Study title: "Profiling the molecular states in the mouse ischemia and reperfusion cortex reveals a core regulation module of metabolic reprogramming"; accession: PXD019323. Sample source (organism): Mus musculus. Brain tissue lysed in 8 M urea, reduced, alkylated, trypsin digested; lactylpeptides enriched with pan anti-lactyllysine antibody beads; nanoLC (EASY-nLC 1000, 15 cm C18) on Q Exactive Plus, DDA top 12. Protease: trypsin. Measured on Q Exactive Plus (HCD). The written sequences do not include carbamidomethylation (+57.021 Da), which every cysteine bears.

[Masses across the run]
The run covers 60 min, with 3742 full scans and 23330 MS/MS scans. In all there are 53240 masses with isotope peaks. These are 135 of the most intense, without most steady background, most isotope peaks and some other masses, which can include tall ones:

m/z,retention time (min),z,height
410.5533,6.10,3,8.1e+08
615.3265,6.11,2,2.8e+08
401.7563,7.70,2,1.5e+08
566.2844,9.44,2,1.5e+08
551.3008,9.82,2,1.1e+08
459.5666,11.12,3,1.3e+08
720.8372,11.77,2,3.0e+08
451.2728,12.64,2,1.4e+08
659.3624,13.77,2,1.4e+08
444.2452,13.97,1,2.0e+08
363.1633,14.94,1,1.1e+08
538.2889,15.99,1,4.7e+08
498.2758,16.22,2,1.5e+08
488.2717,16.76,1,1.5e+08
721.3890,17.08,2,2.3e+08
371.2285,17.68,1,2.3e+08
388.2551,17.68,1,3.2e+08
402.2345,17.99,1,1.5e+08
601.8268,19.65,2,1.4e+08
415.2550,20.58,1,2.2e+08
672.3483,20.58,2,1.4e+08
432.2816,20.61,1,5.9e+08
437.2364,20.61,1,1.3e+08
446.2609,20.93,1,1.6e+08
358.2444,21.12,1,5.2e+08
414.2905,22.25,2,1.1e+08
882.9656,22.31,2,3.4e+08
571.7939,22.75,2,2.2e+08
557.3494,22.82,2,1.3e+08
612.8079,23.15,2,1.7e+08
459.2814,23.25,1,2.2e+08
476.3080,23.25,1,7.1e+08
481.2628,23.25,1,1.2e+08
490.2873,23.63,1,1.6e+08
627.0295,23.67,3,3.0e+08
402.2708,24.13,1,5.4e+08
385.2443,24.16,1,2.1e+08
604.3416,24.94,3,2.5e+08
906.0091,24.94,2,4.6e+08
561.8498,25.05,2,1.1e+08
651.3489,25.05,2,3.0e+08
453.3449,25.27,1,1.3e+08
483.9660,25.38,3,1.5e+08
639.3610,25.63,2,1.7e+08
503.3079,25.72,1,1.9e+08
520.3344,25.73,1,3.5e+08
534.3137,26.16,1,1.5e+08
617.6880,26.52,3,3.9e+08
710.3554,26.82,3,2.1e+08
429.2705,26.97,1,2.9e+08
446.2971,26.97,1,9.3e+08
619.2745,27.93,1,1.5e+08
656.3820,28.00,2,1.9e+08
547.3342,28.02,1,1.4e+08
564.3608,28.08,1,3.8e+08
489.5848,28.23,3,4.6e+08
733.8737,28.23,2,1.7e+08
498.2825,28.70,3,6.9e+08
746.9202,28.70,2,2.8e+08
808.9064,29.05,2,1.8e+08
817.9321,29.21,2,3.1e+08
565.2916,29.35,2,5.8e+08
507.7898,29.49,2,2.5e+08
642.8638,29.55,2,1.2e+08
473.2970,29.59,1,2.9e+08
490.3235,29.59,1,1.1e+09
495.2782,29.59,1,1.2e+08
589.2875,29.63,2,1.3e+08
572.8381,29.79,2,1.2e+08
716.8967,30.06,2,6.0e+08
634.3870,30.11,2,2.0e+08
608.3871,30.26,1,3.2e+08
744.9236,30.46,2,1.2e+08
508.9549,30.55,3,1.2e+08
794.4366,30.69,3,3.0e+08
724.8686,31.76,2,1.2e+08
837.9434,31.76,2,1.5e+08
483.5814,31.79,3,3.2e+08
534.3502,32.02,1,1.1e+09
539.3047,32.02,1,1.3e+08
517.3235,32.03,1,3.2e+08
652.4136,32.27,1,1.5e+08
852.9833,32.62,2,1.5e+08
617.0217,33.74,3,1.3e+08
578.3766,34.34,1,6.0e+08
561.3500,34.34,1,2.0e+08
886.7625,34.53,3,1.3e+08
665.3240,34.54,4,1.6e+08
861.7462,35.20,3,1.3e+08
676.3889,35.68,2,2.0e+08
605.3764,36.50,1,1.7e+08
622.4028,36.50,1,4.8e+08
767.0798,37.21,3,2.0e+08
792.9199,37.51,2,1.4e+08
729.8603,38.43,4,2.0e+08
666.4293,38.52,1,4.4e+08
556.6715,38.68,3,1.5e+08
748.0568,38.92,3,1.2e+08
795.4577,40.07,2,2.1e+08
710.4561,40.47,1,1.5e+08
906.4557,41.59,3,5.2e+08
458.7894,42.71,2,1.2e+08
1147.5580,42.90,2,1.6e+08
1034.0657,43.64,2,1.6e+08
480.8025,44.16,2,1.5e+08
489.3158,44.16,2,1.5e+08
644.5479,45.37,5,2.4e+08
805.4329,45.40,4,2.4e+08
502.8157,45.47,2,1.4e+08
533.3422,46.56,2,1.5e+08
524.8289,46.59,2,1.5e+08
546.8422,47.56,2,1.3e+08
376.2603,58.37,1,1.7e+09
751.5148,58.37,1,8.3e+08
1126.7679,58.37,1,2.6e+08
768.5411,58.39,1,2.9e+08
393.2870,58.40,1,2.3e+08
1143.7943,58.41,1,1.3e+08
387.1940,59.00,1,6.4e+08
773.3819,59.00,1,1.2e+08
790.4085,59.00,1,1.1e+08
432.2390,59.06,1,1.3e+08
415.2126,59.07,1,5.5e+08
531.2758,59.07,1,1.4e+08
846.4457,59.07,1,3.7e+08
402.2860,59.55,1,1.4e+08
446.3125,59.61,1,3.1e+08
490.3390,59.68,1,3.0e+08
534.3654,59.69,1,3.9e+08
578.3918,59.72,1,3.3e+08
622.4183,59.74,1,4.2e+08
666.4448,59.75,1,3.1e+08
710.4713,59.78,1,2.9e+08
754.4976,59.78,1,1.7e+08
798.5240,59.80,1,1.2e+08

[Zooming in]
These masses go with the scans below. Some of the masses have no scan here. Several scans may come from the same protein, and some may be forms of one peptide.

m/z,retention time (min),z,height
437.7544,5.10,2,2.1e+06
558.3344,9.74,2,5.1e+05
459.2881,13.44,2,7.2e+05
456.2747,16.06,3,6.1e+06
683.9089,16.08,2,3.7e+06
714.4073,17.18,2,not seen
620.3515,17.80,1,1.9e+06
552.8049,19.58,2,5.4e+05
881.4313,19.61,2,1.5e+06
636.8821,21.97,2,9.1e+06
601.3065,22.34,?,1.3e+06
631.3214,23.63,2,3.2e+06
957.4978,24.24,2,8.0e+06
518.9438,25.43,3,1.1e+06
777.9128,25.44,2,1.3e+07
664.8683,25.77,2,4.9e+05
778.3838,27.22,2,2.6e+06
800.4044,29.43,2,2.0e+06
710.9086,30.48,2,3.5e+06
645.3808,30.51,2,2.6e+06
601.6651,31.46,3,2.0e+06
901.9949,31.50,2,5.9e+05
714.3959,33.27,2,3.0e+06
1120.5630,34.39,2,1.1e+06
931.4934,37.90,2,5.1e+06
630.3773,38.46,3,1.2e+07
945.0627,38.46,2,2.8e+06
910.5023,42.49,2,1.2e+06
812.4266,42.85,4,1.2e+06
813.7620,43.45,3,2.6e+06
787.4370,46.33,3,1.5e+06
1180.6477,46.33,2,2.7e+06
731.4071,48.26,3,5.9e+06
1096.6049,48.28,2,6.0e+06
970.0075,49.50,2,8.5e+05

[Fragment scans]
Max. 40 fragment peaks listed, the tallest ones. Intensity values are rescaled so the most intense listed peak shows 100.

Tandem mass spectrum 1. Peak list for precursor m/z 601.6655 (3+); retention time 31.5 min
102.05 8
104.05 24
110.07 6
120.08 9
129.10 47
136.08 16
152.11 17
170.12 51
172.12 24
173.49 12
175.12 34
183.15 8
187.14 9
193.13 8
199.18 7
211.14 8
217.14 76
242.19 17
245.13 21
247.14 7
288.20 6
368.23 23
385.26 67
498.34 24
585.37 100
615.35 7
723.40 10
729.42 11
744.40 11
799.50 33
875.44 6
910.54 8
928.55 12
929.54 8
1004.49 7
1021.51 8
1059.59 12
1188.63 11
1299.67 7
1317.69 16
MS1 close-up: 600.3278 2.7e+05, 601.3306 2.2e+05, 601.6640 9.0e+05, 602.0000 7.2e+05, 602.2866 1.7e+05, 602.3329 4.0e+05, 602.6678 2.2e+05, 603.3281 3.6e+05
Sequence: MILKEEMEK(hib)SLPIR
Confidence: probable, 90%
From: Dematin (Dmtn, Q9WV69)
Marked peaks:
immonium E	102.05
immonium M	104.05
y1	175.12
int LP-CO	183.15
y3²⁺	193.13
int LP	211.14
a2	217.14
int LK	242.19
b2	245.13
y2	288.20
y3-NH3	368.23
y3	385.26
y4	498.34
y5	585.37
b5	615.35
y11²⁺	723.40
b6	744.40
y6	799.50
b7	875.44
y7-H2O	910.54
y7	928.55
b8	1004.49
y8	1059.59
y9	1188.63
y10-H2O	1299.67
y10	1317.69

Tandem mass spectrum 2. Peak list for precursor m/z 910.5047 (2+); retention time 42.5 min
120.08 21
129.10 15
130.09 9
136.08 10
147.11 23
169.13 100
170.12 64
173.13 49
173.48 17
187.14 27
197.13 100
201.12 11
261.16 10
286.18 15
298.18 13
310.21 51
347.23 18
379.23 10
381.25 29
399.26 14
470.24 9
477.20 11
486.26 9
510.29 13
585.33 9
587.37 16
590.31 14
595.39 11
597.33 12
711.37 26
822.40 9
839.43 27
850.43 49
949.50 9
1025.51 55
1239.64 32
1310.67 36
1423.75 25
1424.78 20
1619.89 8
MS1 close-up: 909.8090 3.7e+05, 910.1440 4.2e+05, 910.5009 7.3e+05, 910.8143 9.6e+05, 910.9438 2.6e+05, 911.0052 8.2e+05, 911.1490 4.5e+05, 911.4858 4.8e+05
Sequence: SIPVLAK(hib)WQNSYSIK
Confidence: probable, 90%
From: Ubiquitin-conjugating enzyme E2 variant 2 (Ube2v2, Q9D2M8)
Marked peaks:
y1-H2O	129.10
y1-NH3	130.09
immonium Y	136.08
y1	147.11
a2	173.13
b2	201.12
b3	298.18
int IPV	310.21
y3	347.23
b4-H2O	379.23
int PVLA	381.25
int LAK(hib)	399.26
y4	510.29
int PVLAK(hib)	595.39
y5	597.33
y6	711.37
y7-NH3	822.40
y7	839.43
y8	1025.51
y9	1239.64
y10	1310.67
y11	1423.75
y13	1619.89

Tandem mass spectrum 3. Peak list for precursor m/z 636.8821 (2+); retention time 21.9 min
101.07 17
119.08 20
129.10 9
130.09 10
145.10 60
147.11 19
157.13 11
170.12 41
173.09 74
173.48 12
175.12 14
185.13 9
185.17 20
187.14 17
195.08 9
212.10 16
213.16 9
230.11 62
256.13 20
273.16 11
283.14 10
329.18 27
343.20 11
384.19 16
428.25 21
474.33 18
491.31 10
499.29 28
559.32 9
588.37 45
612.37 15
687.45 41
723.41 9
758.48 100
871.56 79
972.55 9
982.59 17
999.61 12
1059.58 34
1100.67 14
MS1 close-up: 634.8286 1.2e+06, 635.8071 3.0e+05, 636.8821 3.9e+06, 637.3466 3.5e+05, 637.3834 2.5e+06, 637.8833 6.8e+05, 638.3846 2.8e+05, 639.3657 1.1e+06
Sequence: TATQLAVNK(hib)IK
Confidence: probable, 90%
From: T-complex protein 1 subunit eta (Cct7, P80313)
Marked peaks:
immonium Q	101.07
y1-H2O	129.10
y1-NH3	130.09
a2	145.10
y1	147.11
int LA-CO	157.13
b2	173.09
int LA	185.13
int TQ-H2O	212.10
int TQ	230.11
b3-H2O	256.13
int NK(hib)	329.18
int TQL	343.20
b4-H2O	384.19
int VNK(hib)	428.25
y3	474.33
int AVNK(hib)	499.29
y4	588.37
y6	758.48
y7	871.56
y8-NH3	982.59
y9	1100.67

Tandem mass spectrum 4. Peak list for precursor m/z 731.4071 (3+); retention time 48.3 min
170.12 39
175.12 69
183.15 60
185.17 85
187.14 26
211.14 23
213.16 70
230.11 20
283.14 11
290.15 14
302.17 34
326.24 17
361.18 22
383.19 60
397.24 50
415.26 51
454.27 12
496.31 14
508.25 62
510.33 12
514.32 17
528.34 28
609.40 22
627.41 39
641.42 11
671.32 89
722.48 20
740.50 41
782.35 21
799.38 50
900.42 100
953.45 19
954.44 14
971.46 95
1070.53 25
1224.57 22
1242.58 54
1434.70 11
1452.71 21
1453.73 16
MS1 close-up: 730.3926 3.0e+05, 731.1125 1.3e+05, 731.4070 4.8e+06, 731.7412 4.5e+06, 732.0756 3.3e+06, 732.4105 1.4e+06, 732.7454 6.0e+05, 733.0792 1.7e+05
Sequence: VILSK(hib)LPIGDVATQYFADR
Confidence: probable, 90%
From: T-complex protein 1 subunit eta (Cct7, P80313)
Marked peaks:
y1	175.12
int LP-CO	183.15
a2	185.17
int LP	211.14
b2	213.16
int TQ	230.11
y2	290.15
int SK(hib)	302.17
b3	326.24
y3	361.18
int PIGD	383.19
int LSK(hib)-H2O	397.24
int LSK(hib)	415.26
y4	508.25
int ILSK(hib)	528.34
b5-H2O	609.40
b5	627.41
y5	671.32
b6-H2O	722.48
b6	740.50
y6-NH3	782.35
y6	799.38
y7	900.42
y8-H2O	953.45
y8-NH3	954.44
y8	971.46
y9	1070.53
y11-H2O	1224.57
y11	1242.58
y13-H2O	1434.70
y13	1452.71

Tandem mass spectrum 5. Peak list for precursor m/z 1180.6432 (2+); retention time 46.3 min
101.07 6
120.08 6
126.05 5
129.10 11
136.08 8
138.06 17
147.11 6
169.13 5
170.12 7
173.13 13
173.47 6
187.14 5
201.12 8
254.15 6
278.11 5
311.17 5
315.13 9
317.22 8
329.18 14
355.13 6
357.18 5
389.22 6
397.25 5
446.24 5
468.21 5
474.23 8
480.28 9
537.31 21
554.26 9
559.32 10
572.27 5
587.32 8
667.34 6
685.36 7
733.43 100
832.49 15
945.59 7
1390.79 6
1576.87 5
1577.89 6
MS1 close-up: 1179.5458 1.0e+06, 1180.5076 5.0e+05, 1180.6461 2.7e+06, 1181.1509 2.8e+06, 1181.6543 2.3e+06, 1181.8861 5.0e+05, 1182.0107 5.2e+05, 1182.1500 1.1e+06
Sequence: SIQADGLVWGSSK(hib)LVPVGYGIK
Confidence: probable, 90%
From: Elongation factor 1-beta (Eef1b, O70251)
Marked peaks:
immonium Q	101.07
y1-H2O	129.10
immonium Y	136.08
y1	147.11
a2	173.13
b2	201.12
int PVG	254.15
int GYG	278.11
b3-H2O	311.17
int QAD	315.13
y3	317.22
b3	329.18
int ADGL	357.18
int PVGYG	474.23
y4	480.28
y5	537.31
b6-H2O	554.26
b6	572.27
int PVGYGI	587.32
b7-H2O	667.34
b7	685.36
y7	733.43
y8	832.49
y9	945.59
y13	1390.79
y14	1576.87
y14 isotope	1577.89

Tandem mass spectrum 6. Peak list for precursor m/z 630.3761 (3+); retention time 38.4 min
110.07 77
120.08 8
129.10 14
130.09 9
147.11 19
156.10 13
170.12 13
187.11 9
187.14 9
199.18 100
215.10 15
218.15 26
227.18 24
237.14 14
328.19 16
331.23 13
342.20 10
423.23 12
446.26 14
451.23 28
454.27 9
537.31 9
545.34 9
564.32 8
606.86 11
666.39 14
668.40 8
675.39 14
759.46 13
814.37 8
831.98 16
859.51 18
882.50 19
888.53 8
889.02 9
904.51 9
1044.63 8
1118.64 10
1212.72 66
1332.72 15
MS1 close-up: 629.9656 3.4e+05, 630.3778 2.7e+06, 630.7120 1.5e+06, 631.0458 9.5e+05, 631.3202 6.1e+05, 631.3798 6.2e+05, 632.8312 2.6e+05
Sequence: LLDVVHPAAK(hib)TLVDIAK
Confidence: probable, 85%
From: T-complex protein 1 subunit eta (Cct7, P80313)
Marked peaks:
immonium H	110.07
y1-H2O	129.10
y1-NH3	130.09
y1	147.11
int DV-CO	187.11
a2	199.18
int DV	215.10
y2	218.15
b2	227.18
int VH	237.14
int LDV	328.19
y3	331.23
b3	342.20
y4	446.26
int DVVH	451.23
int PAAK(hib)	454.27
y5	545.34
y11²⁺	606.86
y12-H2O²⁺	666.39
int PAAK(hib)TL	668.40
y12²⁺	675.39
y7	759.46
y15²⁺	831.98
y9	1044.63
y11	1212.72

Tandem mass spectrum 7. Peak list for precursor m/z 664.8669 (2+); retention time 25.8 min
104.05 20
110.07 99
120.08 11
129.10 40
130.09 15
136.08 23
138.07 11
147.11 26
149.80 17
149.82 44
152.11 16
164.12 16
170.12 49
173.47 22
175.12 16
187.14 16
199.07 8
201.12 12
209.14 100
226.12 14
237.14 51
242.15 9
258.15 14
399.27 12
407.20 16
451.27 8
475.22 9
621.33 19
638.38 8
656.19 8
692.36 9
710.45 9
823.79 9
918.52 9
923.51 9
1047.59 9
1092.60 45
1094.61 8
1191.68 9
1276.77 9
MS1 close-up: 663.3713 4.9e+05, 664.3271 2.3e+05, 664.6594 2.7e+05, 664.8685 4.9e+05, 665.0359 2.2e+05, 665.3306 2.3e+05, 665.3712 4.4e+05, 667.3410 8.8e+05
Sequence: HVSSLLAK(hib)MEK
Confidence: probable, 90%
From: Cytospin-B (Specc1, Q5SXY1)
Marked peaks:
immonium M	104.05
immonium H	110.07
y1-H2O	129.10
y1-NH3	130.09
y1	147.11
int SL	201.12
a2	209.14
b2	237.14
y2-H2O	258.15
y3	407.20
int K(hib)ME	475.22
y4	621.33
y5	692.36
y7	918.52
y9	1092.60
y10	1191.68

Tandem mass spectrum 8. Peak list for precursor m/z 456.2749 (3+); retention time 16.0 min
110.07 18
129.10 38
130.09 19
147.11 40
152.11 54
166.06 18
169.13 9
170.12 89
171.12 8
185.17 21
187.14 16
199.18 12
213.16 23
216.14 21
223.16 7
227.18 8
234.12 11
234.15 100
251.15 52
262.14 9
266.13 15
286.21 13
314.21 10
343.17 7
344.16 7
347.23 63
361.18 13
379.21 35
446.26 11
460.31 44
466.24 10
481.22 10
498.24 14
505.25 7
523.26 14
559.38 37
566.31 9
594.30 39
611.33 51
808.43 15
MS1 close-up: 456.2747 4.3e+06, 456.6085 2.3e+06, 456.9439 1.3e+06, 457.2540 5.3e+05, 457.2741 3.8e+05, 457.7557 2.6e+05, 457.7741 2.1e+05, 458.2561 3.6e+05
Sequence: IHQSGAK(hib)VILSK
Confidence: probable, 90%
From: T-complex protein 1 subunit eta (Cct7, P80313)
Marked peaks:
immonium H	110.07
y1-H2O	129.10
y1-NH3	130.09
y1	147.11
int VI-CO	185.17
int IL-CO	199.18
int VI	213.16
y2-H2O	216.14
a2	223.16
int IL	227.18
y2	234.15
b2	251.15
int HQ	266.13
int K(hib)V-CO	286.21
int K(hib)V	314.21
int QSGA	344.16
y3	347.23
b3	379.21
y4	460.31
b4	466.24
b5-H2O	505.25
b5	523.26
y5	559.38
a6	566.31
b6	594.30
b7	808.43

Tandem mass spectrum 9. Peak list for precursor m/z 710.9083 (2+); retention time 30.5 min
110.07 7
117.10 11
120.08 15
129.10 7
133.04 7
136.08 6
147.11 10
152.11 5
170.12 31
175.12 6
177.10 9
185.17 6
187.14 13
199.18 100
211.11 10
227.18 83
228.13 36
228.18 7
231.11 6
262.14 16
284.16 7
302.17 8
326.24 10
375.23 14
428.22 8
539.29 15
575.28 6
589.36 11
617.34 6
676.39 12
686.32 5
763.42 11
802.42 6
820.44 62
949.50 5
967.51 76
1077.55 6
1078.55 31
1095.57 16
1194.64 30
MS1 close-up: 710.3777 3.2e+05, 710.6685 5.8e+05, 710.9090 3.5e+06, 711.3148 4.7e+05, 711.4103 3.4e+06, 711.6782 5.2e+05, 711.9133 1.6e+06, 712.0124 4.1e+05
Sequence: LIVQFGSSK(hib)IDK
Confidence: probable, 90%
From: Tryptophan--tRNA ligase, cytoplasmic (Wars1, P32921)
Marked peaks:
immonium F	120.08
y1-H2O	129.10
y1	147.11
a2	199.18
b2	227.18
int VQ	228.13
y2	262.14
int SK(hib)-H2O	284.16
int SK(hib)	302.17
b3	326.24
y3	375.23
y9-H2O²⁺	539.29
y4	589.36
y5	676.39
y6	763.42
y7	820.44
y8-H2O	949.50
y8	967.51
y9-H2O	1077.55
y9-NH3	1078.55
y9	1095.57
y10	1194.64

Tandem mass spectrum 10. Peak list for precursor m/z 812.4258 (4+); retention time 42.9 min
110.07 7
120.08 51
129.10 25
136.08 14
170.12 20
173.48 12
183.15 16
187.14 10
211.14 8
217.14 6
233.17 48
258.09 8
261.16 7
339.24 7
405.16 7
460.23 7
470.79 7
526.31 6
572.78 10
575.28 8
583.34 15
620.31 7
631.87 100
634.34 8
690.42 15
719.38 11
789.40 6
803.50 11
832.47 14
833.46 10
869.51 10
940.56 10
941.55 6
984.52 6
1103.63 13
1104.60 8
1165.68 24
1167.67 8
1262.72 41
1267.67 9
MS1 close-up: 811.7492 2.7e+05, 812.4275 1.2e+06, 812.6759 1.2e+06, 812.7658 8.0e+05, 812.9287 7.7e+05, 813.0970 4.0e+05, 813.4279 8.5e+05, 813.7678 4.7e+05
Sequence: FIPLKPCFYQDFEADIPPQHLSLTK(hib)R
Confidence: uncertain, 40%
From: Secretory carrier-associated membrane protein 5 (Scamp5, Q9JKD3), if the peptide is right
Marked peaks:
immonium H	110.07
immonium F	120.08
immonium Y	136.08
int IP-CO	183.15
int IP	211.14
a2	233.17
int PC	258.09
b2	261.16
int PLK	339.24
int PCF	405.16
int PPQH	460.23
y7²⁺	470.79
y9²⁺	583.34
y10²⁺	631.87
y5	690.42
y6	803.50
y7	940.56
y9	1165.68
y10	1262.72

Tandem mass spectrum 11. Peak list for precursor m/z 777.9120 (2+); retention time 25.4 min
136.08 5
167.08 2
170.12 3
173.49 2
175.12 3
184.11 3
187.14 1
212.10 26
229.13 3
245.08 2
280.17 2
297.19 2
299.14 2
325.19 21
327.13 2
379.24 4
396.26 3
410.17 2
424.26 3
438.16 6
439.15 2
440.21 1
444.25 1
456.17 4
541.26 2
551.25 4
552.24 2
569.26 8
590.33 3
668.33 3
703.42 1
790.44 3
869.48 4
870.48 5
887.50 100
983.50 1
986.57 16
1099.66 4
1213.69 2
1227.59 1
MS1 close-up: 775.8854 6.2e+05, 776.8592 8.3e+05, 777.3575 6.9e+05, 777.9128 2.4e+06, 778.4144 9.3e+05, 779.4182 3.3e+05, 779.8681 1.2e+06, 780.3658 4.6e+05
Sequence: EDPNLVPSISNK(hib)R
Confidence: probable, 90%
From: Cytochrome c oxidase subunit 5B, mitochondrial (Cox5b, P19536)
Marked peaks:
y1	175.12
int PN-CO	184.11
int PN	212.10
b2	245.08
int PNL	325.19
int DPN	327.13
int PNLV	424.26
b4-H2O	438.16
b4-NH3	439.15
int DPNL	440.21
y7²⁺	444.25
b4	456.17
a5	541.26
b5-H2O	551.25
b5	569.26
y4	590.33
b6	668.33
y5	703.42
y6	790.44
y7-H2O	869.48
y7-NH3	870.48
y7	887.50
y8	986.57
y10	1213.69

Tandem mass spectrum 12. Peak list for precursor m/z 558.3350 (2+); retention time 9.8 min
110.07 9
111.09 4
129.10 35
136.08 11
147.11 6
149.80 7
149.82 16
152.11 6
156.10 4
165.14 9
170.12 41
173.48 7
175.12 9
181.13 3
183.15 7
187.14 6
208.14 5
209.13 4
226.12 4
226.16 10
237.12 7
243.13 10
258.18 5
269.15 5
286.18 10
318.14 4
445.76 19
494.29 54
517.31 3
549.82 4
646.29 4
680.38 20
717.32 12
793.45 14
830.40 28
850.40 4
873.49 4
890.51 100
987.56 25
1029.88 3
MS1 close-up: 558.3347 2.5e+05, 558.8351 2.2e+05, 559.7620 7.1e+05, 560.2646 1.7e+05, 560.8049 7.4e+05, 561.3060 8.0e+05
Sequence: KPPIYK(hib)QR
Confidence: probable, 85%
From: Dematin (Dmtn, Q9WV69) (or a close relative)
Marked peaks:
immonium Y	136.08
y1	175.12
b2-H2O	208.14
b2-NH3	209.13
b2	226.16
y6²⁺	445.76
y7²⁺	494.29
y3	517.31
prec-NH3²⁺	549.82
y4	680.38
y5	793.45
y6-NH3	873.49
y6	890.51
y7	987.56

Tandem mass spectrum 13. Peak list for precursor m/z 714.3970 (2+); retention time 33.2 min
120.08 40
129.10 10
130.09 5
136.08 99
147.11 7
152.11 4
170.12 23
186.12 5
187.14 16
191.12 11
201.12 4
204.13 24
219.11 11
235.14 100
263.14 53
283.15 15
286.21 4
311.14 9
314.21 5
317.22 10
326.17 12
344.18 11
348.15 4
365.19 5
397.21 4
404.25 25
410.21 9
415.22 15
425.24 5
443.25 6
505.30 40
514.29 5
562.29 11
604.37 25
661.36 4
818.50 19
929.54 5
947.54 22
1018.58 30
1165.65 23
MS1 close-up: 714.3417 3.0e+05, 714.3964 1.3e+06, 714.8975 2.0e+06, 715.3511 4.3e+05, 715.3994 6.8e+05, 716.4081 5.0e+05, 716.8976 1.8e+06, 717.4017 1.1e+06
Sequence: VYFAEK(hib)VTSLGK
Confidence: probable, 90%
From: Cysteine-rich protein 2 (Crip2, Q9DCT8)
Marked peaks:
immonium F	120.08
y1-H2O	129.10
y1-NH3	130.09
immonium Y	136.08
y1	147.11
y2-H2O	186.12
int FA-CO	191.12
int VT	201.12
y2	204.13
int FA	219.11
a2	235.14
b2	263.14
int YF-CO	283.15
int K(hib)V-CO	286.21
int YF	311.14
int K(hib)V	314.21
y3	317.22
int EK(hib)-H2O	326.17
int EK(hib)	344.18
int FAE	348.15
y4	404.25
b3	410.21
int EK(hib)V-H2O	425.24
int EK(hib)V	443.25
y5	505.30
int AEK(hib)V	514.29
int FAEK(hib)	562.29
y6	604.37
y7	818.50
y8-H2O	929.54
y8	947.54
y9	1018.58
y10	1165.65

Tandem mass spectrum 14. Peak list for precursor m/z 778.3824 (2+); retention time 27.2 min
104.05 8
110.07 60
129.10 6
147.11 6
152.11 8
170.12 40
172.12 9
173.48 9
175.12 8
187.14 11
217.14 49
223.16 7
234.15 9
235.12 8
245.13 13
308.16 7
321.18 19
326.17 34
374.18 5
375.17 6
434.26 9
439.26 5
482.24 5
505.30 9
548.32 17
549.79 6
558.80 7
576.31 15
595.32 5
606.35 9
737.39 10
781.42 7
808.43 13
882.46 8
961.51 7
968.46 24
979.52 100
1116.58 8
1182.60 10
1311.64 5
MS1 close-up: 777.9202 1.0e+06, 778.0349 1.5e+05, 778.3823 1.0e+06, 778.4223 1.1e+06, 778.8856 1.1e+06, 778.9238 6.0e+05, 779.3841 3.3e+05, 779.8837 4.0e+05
Sequence: MLEK(hib)CAMTALSSK
Confidence: probable, 90%
From: T-complex protein 1 subunit eta (Cct7, P80313)
Marked peaks:
immonium M	104.05
y1-H2O	129.10
y1	147.11
a2	217.14
y2	234.15
b2	245.13
y3	321.18
b3	374.18
int AMTA	375.17
y4	434.26
y5	505.30
y6	606.35
y7	737.39
y8	808.43
y9	968.46
y10	1182.60
y11	1311.64

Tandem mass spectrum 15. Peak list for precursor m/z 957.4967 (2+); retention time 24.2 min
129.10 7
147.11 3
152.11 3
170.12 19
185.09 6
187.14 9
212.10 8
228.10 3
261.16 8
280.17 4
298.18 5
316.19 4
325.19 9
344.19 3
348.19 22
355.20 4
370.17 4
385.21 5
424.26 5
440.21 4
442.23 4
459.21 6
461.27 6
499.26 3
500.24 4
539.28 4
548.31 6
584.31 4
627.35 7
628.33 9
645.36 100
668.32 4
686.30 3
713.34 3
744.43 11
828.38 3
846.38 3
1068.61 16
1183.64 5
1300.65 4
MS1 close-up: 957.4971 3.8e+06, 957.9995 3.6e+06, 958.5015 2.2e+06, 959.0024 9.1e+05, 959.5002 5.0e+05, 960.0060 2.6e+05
Sequence: AASGTK(hib)EDPNLVPSISNK
Confidence: probable, 90%
From: Cytochrome c oxidase subunit 5B, mitochondrial (Cox5b, P19536)
Marked peaks:
y1-H2O	129.10
y1	147.11
int PS	185.09
b3-H2O	212.10
y2	261.16
int PSI-H2O	280.17
int PSI	298.18
int TK(hib)	316.19
int PNL	325.19
y3	348.19
b5-H2O	370.17
int PSIS	385.21
int DPNL	440.21
int K(hib)ED	459.21
y4	461.27
y5	548.31
b6-H2O	584.31
y6-H2O	627.35
y6-NH3	628.33
y6	645.36
b7-H2O	713.34
y7	744.43
b8-H2O	828.38
b8	846.38
y10	1068.61
y11	1183.64

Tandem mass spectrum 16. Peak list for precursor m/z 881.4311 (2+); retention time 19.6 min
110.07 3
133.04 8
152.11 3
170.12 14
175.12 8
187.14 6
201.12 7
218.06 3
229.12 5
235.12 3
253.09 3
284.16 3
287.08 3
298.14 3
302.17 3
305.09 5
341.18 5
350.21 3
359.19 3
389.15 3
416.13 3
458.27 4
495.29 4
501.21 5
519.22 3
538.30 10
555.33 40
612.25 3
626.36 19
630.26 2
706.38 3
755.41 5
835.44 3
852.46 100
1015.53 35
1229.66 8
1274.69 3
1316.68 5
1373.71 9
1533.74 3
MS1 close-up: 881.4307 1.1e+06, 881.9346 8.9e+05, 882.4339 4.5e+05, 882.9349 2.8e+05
Sequence: VECGSK(hib)YPEAPPSVR
Confidence: probable, 90%
From: Ubiquitin-conjugating enzyme E2 variant 2 (Ube2v2, Q9D2M8)
Marked peaks:
immonium C(cam)	133.04
y1	175.12
a2	201.12
int CG	218.06
b2	229.12
int PSV	284.16
int CGS-H2O	287.08
int PEA	298.14
int SK(hib)	302.17
int CGS	305.09
b3	389.15
y4	458.27
int CGSK(hib)	519.22
y5-NH3	538.30
y5	555.33
y6	626.36
y7	755.41
y8	852.46
y9	1015.53
y10	1229.66
y11	1316.68
y12	1373.71
y13	1533.74

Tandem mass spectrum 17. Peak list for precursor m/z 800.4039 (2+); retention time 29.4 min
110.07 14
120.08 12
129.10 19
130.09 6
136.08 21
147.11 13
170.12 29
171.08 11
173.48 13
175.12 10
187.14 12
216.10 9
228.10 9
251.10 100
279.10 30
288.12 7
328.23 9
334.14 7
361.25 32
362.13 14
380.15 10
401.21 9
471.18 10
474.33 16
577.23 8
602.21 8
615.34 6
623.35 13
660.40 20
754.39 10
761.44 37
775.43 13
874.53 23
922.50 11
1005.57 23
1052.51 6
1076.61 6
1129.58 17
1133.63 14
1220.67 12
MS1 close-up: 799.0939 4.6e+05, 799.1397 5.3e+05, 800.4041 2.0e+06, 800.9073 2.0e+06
Sequence: DYTSGAMLTGELK(hib)K
Confidence: probable, 90%
From: Tryptophan--tRNA ligase, cytoplasmic (Wars1, P32921)
Marked peaks:
y1-H2O	129.10
y1-NH3	130.09
immonium Y	136.08
y1	147.11
int SGA	216.10
a2	251.10
b2	279.10
int TGE	288.12
int LK(hib)	328.23
y2	361.25
b3-H2O	362.13
b3	380.15
int LTGE	401.21
y3	474.33
b6-H2O	577.23
y5	660.40
y6	761.44
y7	874.53
y8	1005.57
y9	1076.61
y10	1133.63
y11	1220.67

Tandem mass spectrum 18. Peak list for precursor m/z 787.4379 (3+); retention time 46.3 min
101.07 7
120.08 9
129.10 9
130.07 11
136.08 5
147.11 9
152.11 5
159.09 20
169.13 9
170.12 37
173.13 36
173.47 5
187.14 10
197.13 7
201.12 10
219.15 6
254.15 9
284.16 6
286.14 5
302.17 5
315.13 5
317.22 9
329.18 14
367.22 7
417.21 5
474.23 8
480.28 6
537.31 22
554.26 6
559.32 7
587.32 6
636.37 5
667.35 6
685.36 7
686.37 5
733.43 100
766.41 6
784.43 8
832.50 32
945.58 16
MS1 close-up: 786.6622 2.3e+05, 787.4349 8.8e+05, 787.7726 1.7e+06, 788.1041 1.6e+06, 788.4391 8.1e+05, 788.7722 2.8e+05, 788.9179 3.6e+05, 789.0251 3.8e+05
The same neutral mass as scan 5, at another charge and at about the same time. The peaks in common include that scan's b7, y1, y3, y4, y5, y7, y8 and y9.
Sequence: SIQADGLVWGSSK(hib)LVPVGYGIK
Confidence: probable, 90%
From: Elongation factor 1-beta (Eef1b, O70251)
Marked peaks:
immonium Q	101.07
y1-H2O	129.10
immonium Y	136.08
y1	147.11
immonium W	159.09
int VP-CO	169.13
a2	173.13
int VP	197.13
b2	201.12
int PVG	254.15
int SK(hib)-H2O	284.16
int DGL	286.14
int SK(hib)	302.17
int QAD	315.13
y3	317.22
b3	329.18
y7²⁺	367.22
int PVGY	417.21
int PVGYG	474.23
y4	480.28
y5	537.31
b6-H2O	554.26
int PVGYGI	587.32
y6	636.37
b7-H2O	667.35
b7	685.36
y7	733.43
b8-H2O	766.41
b8	784.43
y8	832.50
y9	945.58

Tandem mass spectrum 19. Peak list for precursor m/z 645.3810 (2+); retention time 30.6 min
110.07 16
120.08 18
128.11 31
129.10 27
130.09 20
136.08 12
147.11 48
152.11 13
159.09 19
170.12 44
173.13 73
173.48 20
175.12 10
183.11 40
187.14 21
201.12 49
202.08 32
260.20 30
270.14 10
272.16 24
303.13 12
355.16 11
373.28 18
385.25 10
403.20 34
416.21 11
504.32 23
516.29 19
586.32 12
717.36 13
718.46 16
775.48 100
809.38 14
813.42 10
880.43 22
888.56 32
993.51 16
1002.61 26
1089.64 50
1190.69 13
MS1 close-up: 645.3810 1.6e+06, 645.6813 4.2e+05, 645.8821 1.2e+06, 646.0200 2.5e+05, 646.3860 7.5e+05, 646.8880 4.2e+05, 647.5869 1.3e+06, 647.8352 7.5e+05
Sequence: VTSNLGK(hib)MILK
Confidence: probable, 90%
From: Dematin (Dmtn, Q9WV69)
Marked peaks:
y1-H2O	129.10
y1-NH3	130.09
y1	147.11
a2	173.13
b2-H2O	183.11
b2	201.12
int SN	202.08
y2	260.20
b3-H2O	270.14
int GK(hib)	272.16
int TSN	303.13
y3	373.28
int LGK(hib)	385.25
int GK(hib)M	403.20
int TSNL	416.21
y4	504.32
int LGK(hib)M	516.29
y5	718.46
y6	775.48
y7	888.56
y8	1002.61
y9	1089.64
y10	1190.69

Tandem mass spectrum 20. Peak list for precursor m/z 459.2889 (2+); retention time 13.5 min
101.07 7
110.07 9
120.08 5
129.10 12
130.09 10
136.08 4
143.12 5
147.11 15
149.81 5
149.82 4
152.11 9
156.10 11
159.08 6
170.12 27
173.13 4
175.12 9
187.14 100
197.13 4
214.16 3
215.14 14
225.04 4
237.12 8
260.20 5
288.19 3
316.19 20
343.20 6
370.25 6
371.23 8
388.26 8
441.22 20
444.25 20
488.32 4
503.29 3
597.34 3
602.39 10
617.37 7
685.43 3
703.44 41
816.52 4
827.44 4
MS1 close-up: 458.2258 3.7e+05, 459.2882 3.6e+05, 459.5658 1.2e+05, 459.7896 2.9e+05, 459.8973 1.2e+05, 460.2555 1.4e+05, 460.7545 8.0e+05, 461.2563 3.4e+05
Sequence: TLTK(hib)QIK
Confidence: probable, 90%
From: Cytospin-B (Specc1, Q5SXY1)
Marked peaks:
immonium Q	101.07
y1-H2O	129.10
y1-NH3	130.09
y1	147.11
a2	187.14
b2-H2O	197.13
b2	215.14
y2	260.20
a3	288.19
b3	316.19
int K(hib)Q	343.20
y3-H2O	370.25
y3-NH3	371.23
y3	388.26
int TK(hib)Q	444.25
y4	602.39
y5-H2O	685.43
y5	703.44
y6	816.52

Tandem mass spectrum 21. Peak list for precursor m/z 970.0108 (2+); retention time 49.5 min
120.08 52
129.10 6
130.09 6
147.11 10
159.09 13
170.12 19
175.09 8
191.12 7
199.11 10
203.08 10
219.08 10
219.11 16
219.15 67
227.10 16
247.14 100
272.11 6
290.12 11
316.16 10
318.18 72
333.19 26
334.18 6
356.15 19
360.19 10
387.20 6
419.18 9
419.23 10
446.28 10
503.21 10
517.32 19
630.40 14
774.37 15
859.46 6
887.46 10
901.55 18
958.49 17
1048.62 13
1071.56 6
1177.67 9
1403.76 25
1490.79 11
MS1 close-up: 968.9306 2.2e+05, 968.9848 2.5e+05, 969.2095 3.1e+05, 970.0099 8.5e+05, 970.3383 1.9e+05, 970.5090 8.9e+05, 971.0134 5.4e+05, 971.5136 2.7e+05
Sequence: VFAMSPEEFGK(hib)LALWK
Confidence: probable, 90%
From: Dematin (Dmtn, Q9WV69)
Marked peaks:
immonium F	120.08
y1-H2O	129.10
y1-NH3	130.09
y1	147.11
immonium W	159.09
int AM-CO	175.09
int FA-CO	191.12
int PE-CO	199.11
int AM	203.08
int MS	219.08
int FA	219.11
a2	219.15
int PE	227.10
b2	247.14
int AMS-H2O	272.11
int AMS	290.12
y2-NH3	316.16
b3	318.18
y2	333.19
int PEE	356.15
int FGK(hib)	419.23
y3	446.28
y4	517.32
y5	630.40
int PEEFGK(hib)	774.37
y7	901.55
y8	1048.62
y9	1177.67
y11	1403.76
y12	1490.79

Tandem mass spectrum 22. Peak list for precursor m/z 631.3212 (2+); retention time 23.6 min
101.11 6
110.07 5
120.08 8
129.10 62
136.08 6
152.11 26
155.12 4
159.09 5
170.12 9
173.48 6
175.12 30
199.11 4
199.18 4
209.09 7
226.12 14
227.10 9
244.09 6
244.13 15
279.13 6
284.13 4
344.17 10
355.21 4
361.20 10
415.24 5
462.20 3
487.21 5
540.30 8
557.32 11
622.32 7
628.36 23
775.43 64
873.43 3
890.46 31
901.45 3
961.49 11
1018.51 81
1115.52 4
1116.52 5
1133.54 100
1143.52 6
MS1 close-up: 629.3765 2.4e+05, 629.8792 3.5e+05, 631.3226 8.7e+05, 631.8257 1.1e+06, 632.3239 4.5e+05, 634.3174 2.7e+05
Sequence: KDQGK(hib)DSELR
Confidence: outside chance, 35%
From: Ventral anterior homeobox 1 (Vax1, Q2NKI2), if the peptide is right
Marked peaks:
a1	101.11
y1	175.12
b2-H2O	226.12
b2-NH3	227.10
int DQ	244.09
b2	244.13
prec-H2O²⁺	622.32
y7-NH3	873.43
y7	890.46
y8	1018.51
y9-H2O	1115.52
y9-NH3	1116.52
y9	1133.54

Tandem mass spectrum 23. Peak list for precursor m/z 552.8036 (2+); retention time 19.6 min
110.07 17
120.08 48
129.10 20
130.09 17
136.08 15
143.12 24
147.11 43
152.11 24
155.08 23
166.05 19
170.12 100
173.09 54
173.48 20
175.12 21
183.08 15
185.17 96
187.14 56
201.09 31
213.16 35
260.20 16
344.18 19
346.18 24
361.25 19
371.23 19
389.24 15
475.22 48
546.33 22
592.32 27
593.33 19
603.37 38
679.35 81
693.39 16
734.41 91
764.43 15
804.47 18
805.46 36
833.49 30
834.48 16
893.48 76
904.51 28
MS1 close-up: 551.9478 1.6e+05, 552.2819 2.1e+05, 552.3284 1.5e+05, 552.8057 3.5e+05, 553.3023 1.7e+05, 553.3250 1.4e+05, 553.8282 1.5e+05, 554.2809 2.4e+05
Sequence: EAAVMK(hib)EIK
Confidence: probable, 90%
From: Tyrosine-protein kinase ABL1 (Abl1, P00520) (or a close relative)
Marked peaks:
y1-H2O	129.10
y1-NH3	130.09
y1	147.11
a2	173.09
b2-H2O	183.08
b2	201.09
y2	260.20
y3-H2O	371.23
y3	389.24
int MK(hib)E	475.22
y4	603.37
y5	734.41
y6	833.49
y7	904.51

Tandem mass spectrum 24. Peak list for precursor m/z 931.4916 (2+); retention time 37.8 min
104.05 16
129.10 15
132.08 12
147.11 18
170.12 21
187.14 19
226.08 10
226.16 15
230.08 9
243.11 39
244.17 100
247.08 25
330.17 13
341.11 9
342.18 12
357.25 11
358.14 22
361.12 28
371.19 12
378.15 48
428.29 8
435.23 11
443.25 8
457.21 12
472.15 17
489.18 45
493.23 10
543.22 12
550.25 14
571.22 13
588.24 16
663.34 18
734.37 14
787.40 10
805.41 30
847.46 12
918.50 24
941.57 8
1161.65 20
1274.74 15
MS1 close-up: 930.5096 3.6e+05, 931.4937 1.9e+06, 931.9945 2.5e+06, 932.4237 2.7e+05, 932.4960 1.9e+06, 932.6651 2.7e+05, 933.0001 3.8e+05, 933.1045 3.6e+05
Sequence: MDNQVLGYK(hib)DLAAIPK
Confidence: probable, 90%
From: Dematin (Dmtn, Q9WV69)
Marked peaks:
immonium M	104.05
y1-H2O	129.10
y1	147.11
y2-H2O	226.16
int DN	230.08
int NQ	243.11
y2	244.17
b2	247.08
int K(hib)D	330.17
int NQV	342.18
y3	357.25
int DNQ	358.14
b3	361.12
int DLAA	371.19
y4	428.29
int GYK(hib)	435.23
int K(hib)DL	443.25
int DNQV	457.21
b4-NH3	472.15
b4	489.18
int YK(hib)D	493.23
int GYK(hib)D	550.25
b5-NH3	571.22
b5	588.24
y8	941.57
y10	1161.65
y11	1274.74

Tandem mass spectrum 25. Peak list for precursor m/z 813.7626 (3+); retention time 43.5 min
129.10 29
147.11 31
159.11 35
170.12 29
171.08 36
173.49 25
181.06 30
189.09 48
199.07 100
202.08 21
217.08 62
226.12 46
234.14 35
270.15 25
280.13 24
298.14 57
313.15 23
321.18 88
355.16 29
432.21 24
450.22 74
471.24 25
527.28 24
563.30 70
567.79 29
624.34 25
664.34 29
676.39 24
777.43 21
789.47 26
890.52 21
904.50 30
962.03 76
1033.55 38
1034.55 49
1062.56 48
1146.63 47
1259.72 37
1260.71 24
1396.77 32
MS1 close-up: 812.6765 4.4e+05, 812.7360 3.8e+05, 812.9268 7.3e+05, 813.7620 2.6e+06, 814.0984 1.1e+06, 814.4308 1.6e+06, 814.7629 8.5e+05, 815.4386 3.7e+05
Sequence: ESVGGSPQSK(hib)HLIEDLIIESSK
Confidence: probable, 90%
From: Dematin (Dmtn, Q9WV69)
Marked peaks:
y1-H2O	129.10
y1	147.11
a2	189.09
b2-H2O	199.07
int GGS	202.08
b2	217.08
int PQ	226.12
y2	234.14
b3-H2O	298.14
int SPQ	313.15
y3	321.18
b4-H2O	355.16
y4-H2O	432.21
y4	450.22
int PQSK(hib)	527.28
y5	563.30
int PQSK(hib)H	664.34
y6	676.39
int PQSK(hib)HL	777.43
y7	789.47
y8	904.50
y16²⁺	962.03
y9	1033.55
y19²⁺	1062.56
y10	1146.63
y11	1259.72
y12	1396.77

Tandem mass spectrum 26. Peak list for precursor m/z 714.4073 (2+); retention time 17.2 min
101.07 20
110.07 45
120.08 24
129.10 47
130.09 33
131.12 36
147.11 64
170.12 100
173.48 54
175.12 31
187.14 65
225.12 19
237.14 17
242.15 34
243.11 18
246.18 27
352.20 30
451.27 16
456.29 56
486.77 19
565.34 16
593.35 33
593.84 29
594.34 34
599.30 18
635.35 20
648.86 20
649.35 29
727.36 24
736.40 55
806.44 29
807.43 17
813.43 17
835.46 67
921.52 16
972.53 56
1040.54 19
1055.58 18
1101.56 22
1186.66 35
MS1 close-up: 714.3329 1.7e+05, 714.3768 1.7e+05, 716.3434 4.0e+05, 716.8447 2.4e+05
Sequence: IQK(hib)HVTFNQVK
Confidence: probable, 90%
From: Tryptophan--tRNA ligase, cytoplasmic (Wars1, P32921)
Marked peaks:
immonium Q	101.07
immonium H	110.07
immonium F	120.08
y1-H2O	129.10
y1-NH3	130.09
y1	147.11
b2-NH3	225.12
int HV	237.14
b2	242.15
int NQ	243.11
y2	246.18
int K(hib)H	352.20
int K(hib)HV	451.27
b3	456.29
y8²⁺	486.77
b4	593.35
y9²⁺	593.84
y9²⁺ isotope	594.34
y5	635.35
y10-H2O²⁺	648.86
y10-NH3²⁺	649.35
y6	736.40
y7	835.46
y8	972.53
y9	1186.66

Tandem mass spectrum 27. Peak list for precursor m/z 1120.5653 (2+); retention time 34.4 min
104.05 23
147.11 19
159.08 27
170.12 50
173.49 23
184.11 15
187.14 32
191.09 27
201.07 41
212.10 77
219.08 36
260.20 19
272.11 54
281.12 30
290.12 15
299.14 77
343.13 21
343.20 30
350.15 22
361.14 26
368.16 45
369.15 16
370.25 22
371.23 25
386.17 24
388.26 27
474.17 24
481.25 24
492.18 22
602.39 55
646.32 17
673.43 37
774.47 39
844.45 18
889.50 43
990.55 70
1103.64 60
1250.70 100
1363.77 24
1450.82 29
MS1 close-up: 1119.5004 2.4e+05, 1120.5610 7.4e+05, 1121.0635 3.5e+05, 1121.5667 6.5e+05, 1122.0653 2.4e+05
Sequence: MSASDPNSSIFLTDTAK(hib)QIK
Confidence: probable, 90%
From: Tryptophan--tRNA ligase, cytoplasmic (Wars1, P32921)
Marked peaks:
immonium M	104.05
y1	147.11
int SA	159.08
int PN-CO	184.11
a2	191.09
b2-H2O	201.07
int PN	212.10
b2	219.08
y2	260.20
b3-H2O	272.11
int PNS-H2O	281.12
b3	290.12
int PNS	299.14
int K(hib)Q	343.20
int SASD	361.14
y3-H2O	370.25
y3-NH3	371.23
int PNSS	386.17
y3	388.26
b5-H2O	474.17
b5	492.18
y4	602.39
int PNSSIF	646.32
y5	673.43
y6	774.47
y7	889.50
y8	990.55
y9	1103.64
y10	1250.70
y12	1450.82

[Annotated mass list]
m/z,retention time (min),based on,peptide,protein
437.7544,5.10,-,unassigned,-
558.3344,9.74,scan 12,KPPIYK(hib)QR,Dmtn (or a close relative)
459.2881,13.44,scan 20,TLTK(hib)QIK,Specc1
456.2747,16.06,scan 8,IHQSGAK(hib)VILSK,Cct7
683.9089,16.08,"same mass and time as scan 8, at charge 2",IHQSGAK(hib)VILSK,Cct7
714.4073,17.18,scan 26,IQK(hib)HVTFNQVK,Wars1
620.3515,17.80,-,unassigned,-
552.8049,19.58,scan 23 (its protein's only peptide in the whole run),EAAVMK(hib)EIK,Abl1 (or a close relative) (rests on one peptide)
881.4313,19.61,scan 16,VECGSK(hib)YPEAPPSVR,Ube2v2
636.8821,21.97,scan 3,TATQLAVNK(hib)IK,Cct7
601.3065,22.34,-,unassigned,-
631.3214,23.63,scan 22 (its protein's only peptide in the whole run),KDQGK(hib)DSELR (only a guess),"Vax1, if the peptide is right (rests on one peptide)"
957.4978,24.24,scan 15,AASGTK(hib)EDPNLVPSISNK,Cox5b
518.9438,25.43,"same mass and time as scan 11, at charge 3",EDPNLVPSISNK(hib)R,Cox5b
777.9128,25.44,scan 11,EDPNLVPSISNK(hib)R,Cox5b
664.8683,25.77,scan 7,HVSSLLAK(hib)MEK,Specc1
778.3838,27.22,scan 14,MLEK(hib)CAMTALSSK,Cct7
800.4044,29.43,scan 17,DYTSGAMLTGELK(hib)K,Wars1
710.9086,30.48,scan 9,LIVQFGSSK(hib)IDK,Wars1
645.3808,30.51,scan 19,VTSNLGK(hib)MILK,Dmtn
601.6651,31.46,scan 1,MILKEEMEK(hib)SLPIR,Dmtn
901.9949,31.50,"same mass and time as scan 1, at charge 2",MILKEEMEK(hib)SLPIR,Dmtn
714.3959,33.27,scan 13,VYFAEK(hib)VTSLGK,Crip2
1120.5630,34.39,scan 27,MSASDPNSSIFLTDTAK(hib)QIK,Wars1
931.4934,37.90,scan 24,MDNQVLGYK(hib)DLAAIPK,Dmtn
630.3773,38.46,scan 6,LLDVVHPAAK(hib)TLVDIAK,Cct7
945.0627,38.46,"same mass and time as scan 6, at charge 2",LLDVVHPAAK(hib)TLVDIAK,Cct7
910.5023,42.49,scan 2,SIPVLAK(hib)WQNSYSIK,Ube2v2
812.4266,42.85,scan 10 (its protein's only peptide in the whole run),FIPLKPCFYQDFEADIPPQHLSLTK(hib)R (only a guess),"Scamp5, if the peptide is right (rests on one peptide)"
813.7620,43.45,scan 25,ESVGGSPQSK(hib)HLIEDLIIESSK,Dmtn
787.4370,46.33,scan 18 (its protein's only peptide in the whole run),SIQADGLVWGSSK(hib)LVPVGYGIK,Eef1b (rests on one peptide)
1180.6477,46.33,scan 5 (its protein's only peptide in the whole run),SIQADGLVWGSSK(hib)LVPVGYGIK,Eef1b (rests on one peptide)
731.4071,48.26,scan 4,VILSK(hib)LPIGDVATQYFADR,Cct7
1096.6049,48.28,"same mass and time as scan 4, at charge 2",VILSK(hib)LPIGDVATQYFADR,Cct7
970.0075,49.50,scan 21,VFAMSPEEFGK(hib)LALWK,Dmtn

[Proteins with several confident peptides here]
- Scans 1, 12, 19, 21, 24 and 25: 6 peptides of Dematin (Dmtn, Q9WV69). These scans cover residues 34-49, 143-172, 244-264 and 379-394 of its 405 residues. 1 of the peptides could also come from a close relative.
- Scans 2 and 16: 2 peptides of Ubiquitin-conjugating enzyme E2 variant 2 (Ube2v2, Q9D2M8). These scans cover residues 67-81 and 102-116 of its 145 residues.
- Scans 3, 4, 6, 8 and 14: 5 peptides of T-complex protein 1 subunit eta (Cct7, P80313). These scans cover residues 68-84, 127-137, 154-166 and 281-306 of its 544 residues.
- Scans 7 and 20: 2 peptides of Cytospin-B (Specc1, Q5SXY1). These scans cover residues 614-624 and 709-715 of its 1067 residues.
- Scans 9, 17, 26 and 27: 4 peptides of Tryptophan--tRNA ligase, cytoplasmic (Wars1, P32921). These scans cover residues 107-118, 258-268, 354-373 and 423-436 of its 481 residues.
- Scans 11 and 15: 2 peptides of Cytochrome c oxidase subunit 5B, mitochondrial (Cox5b, P19536). These scans cover residues 68-86 of its 128 residues.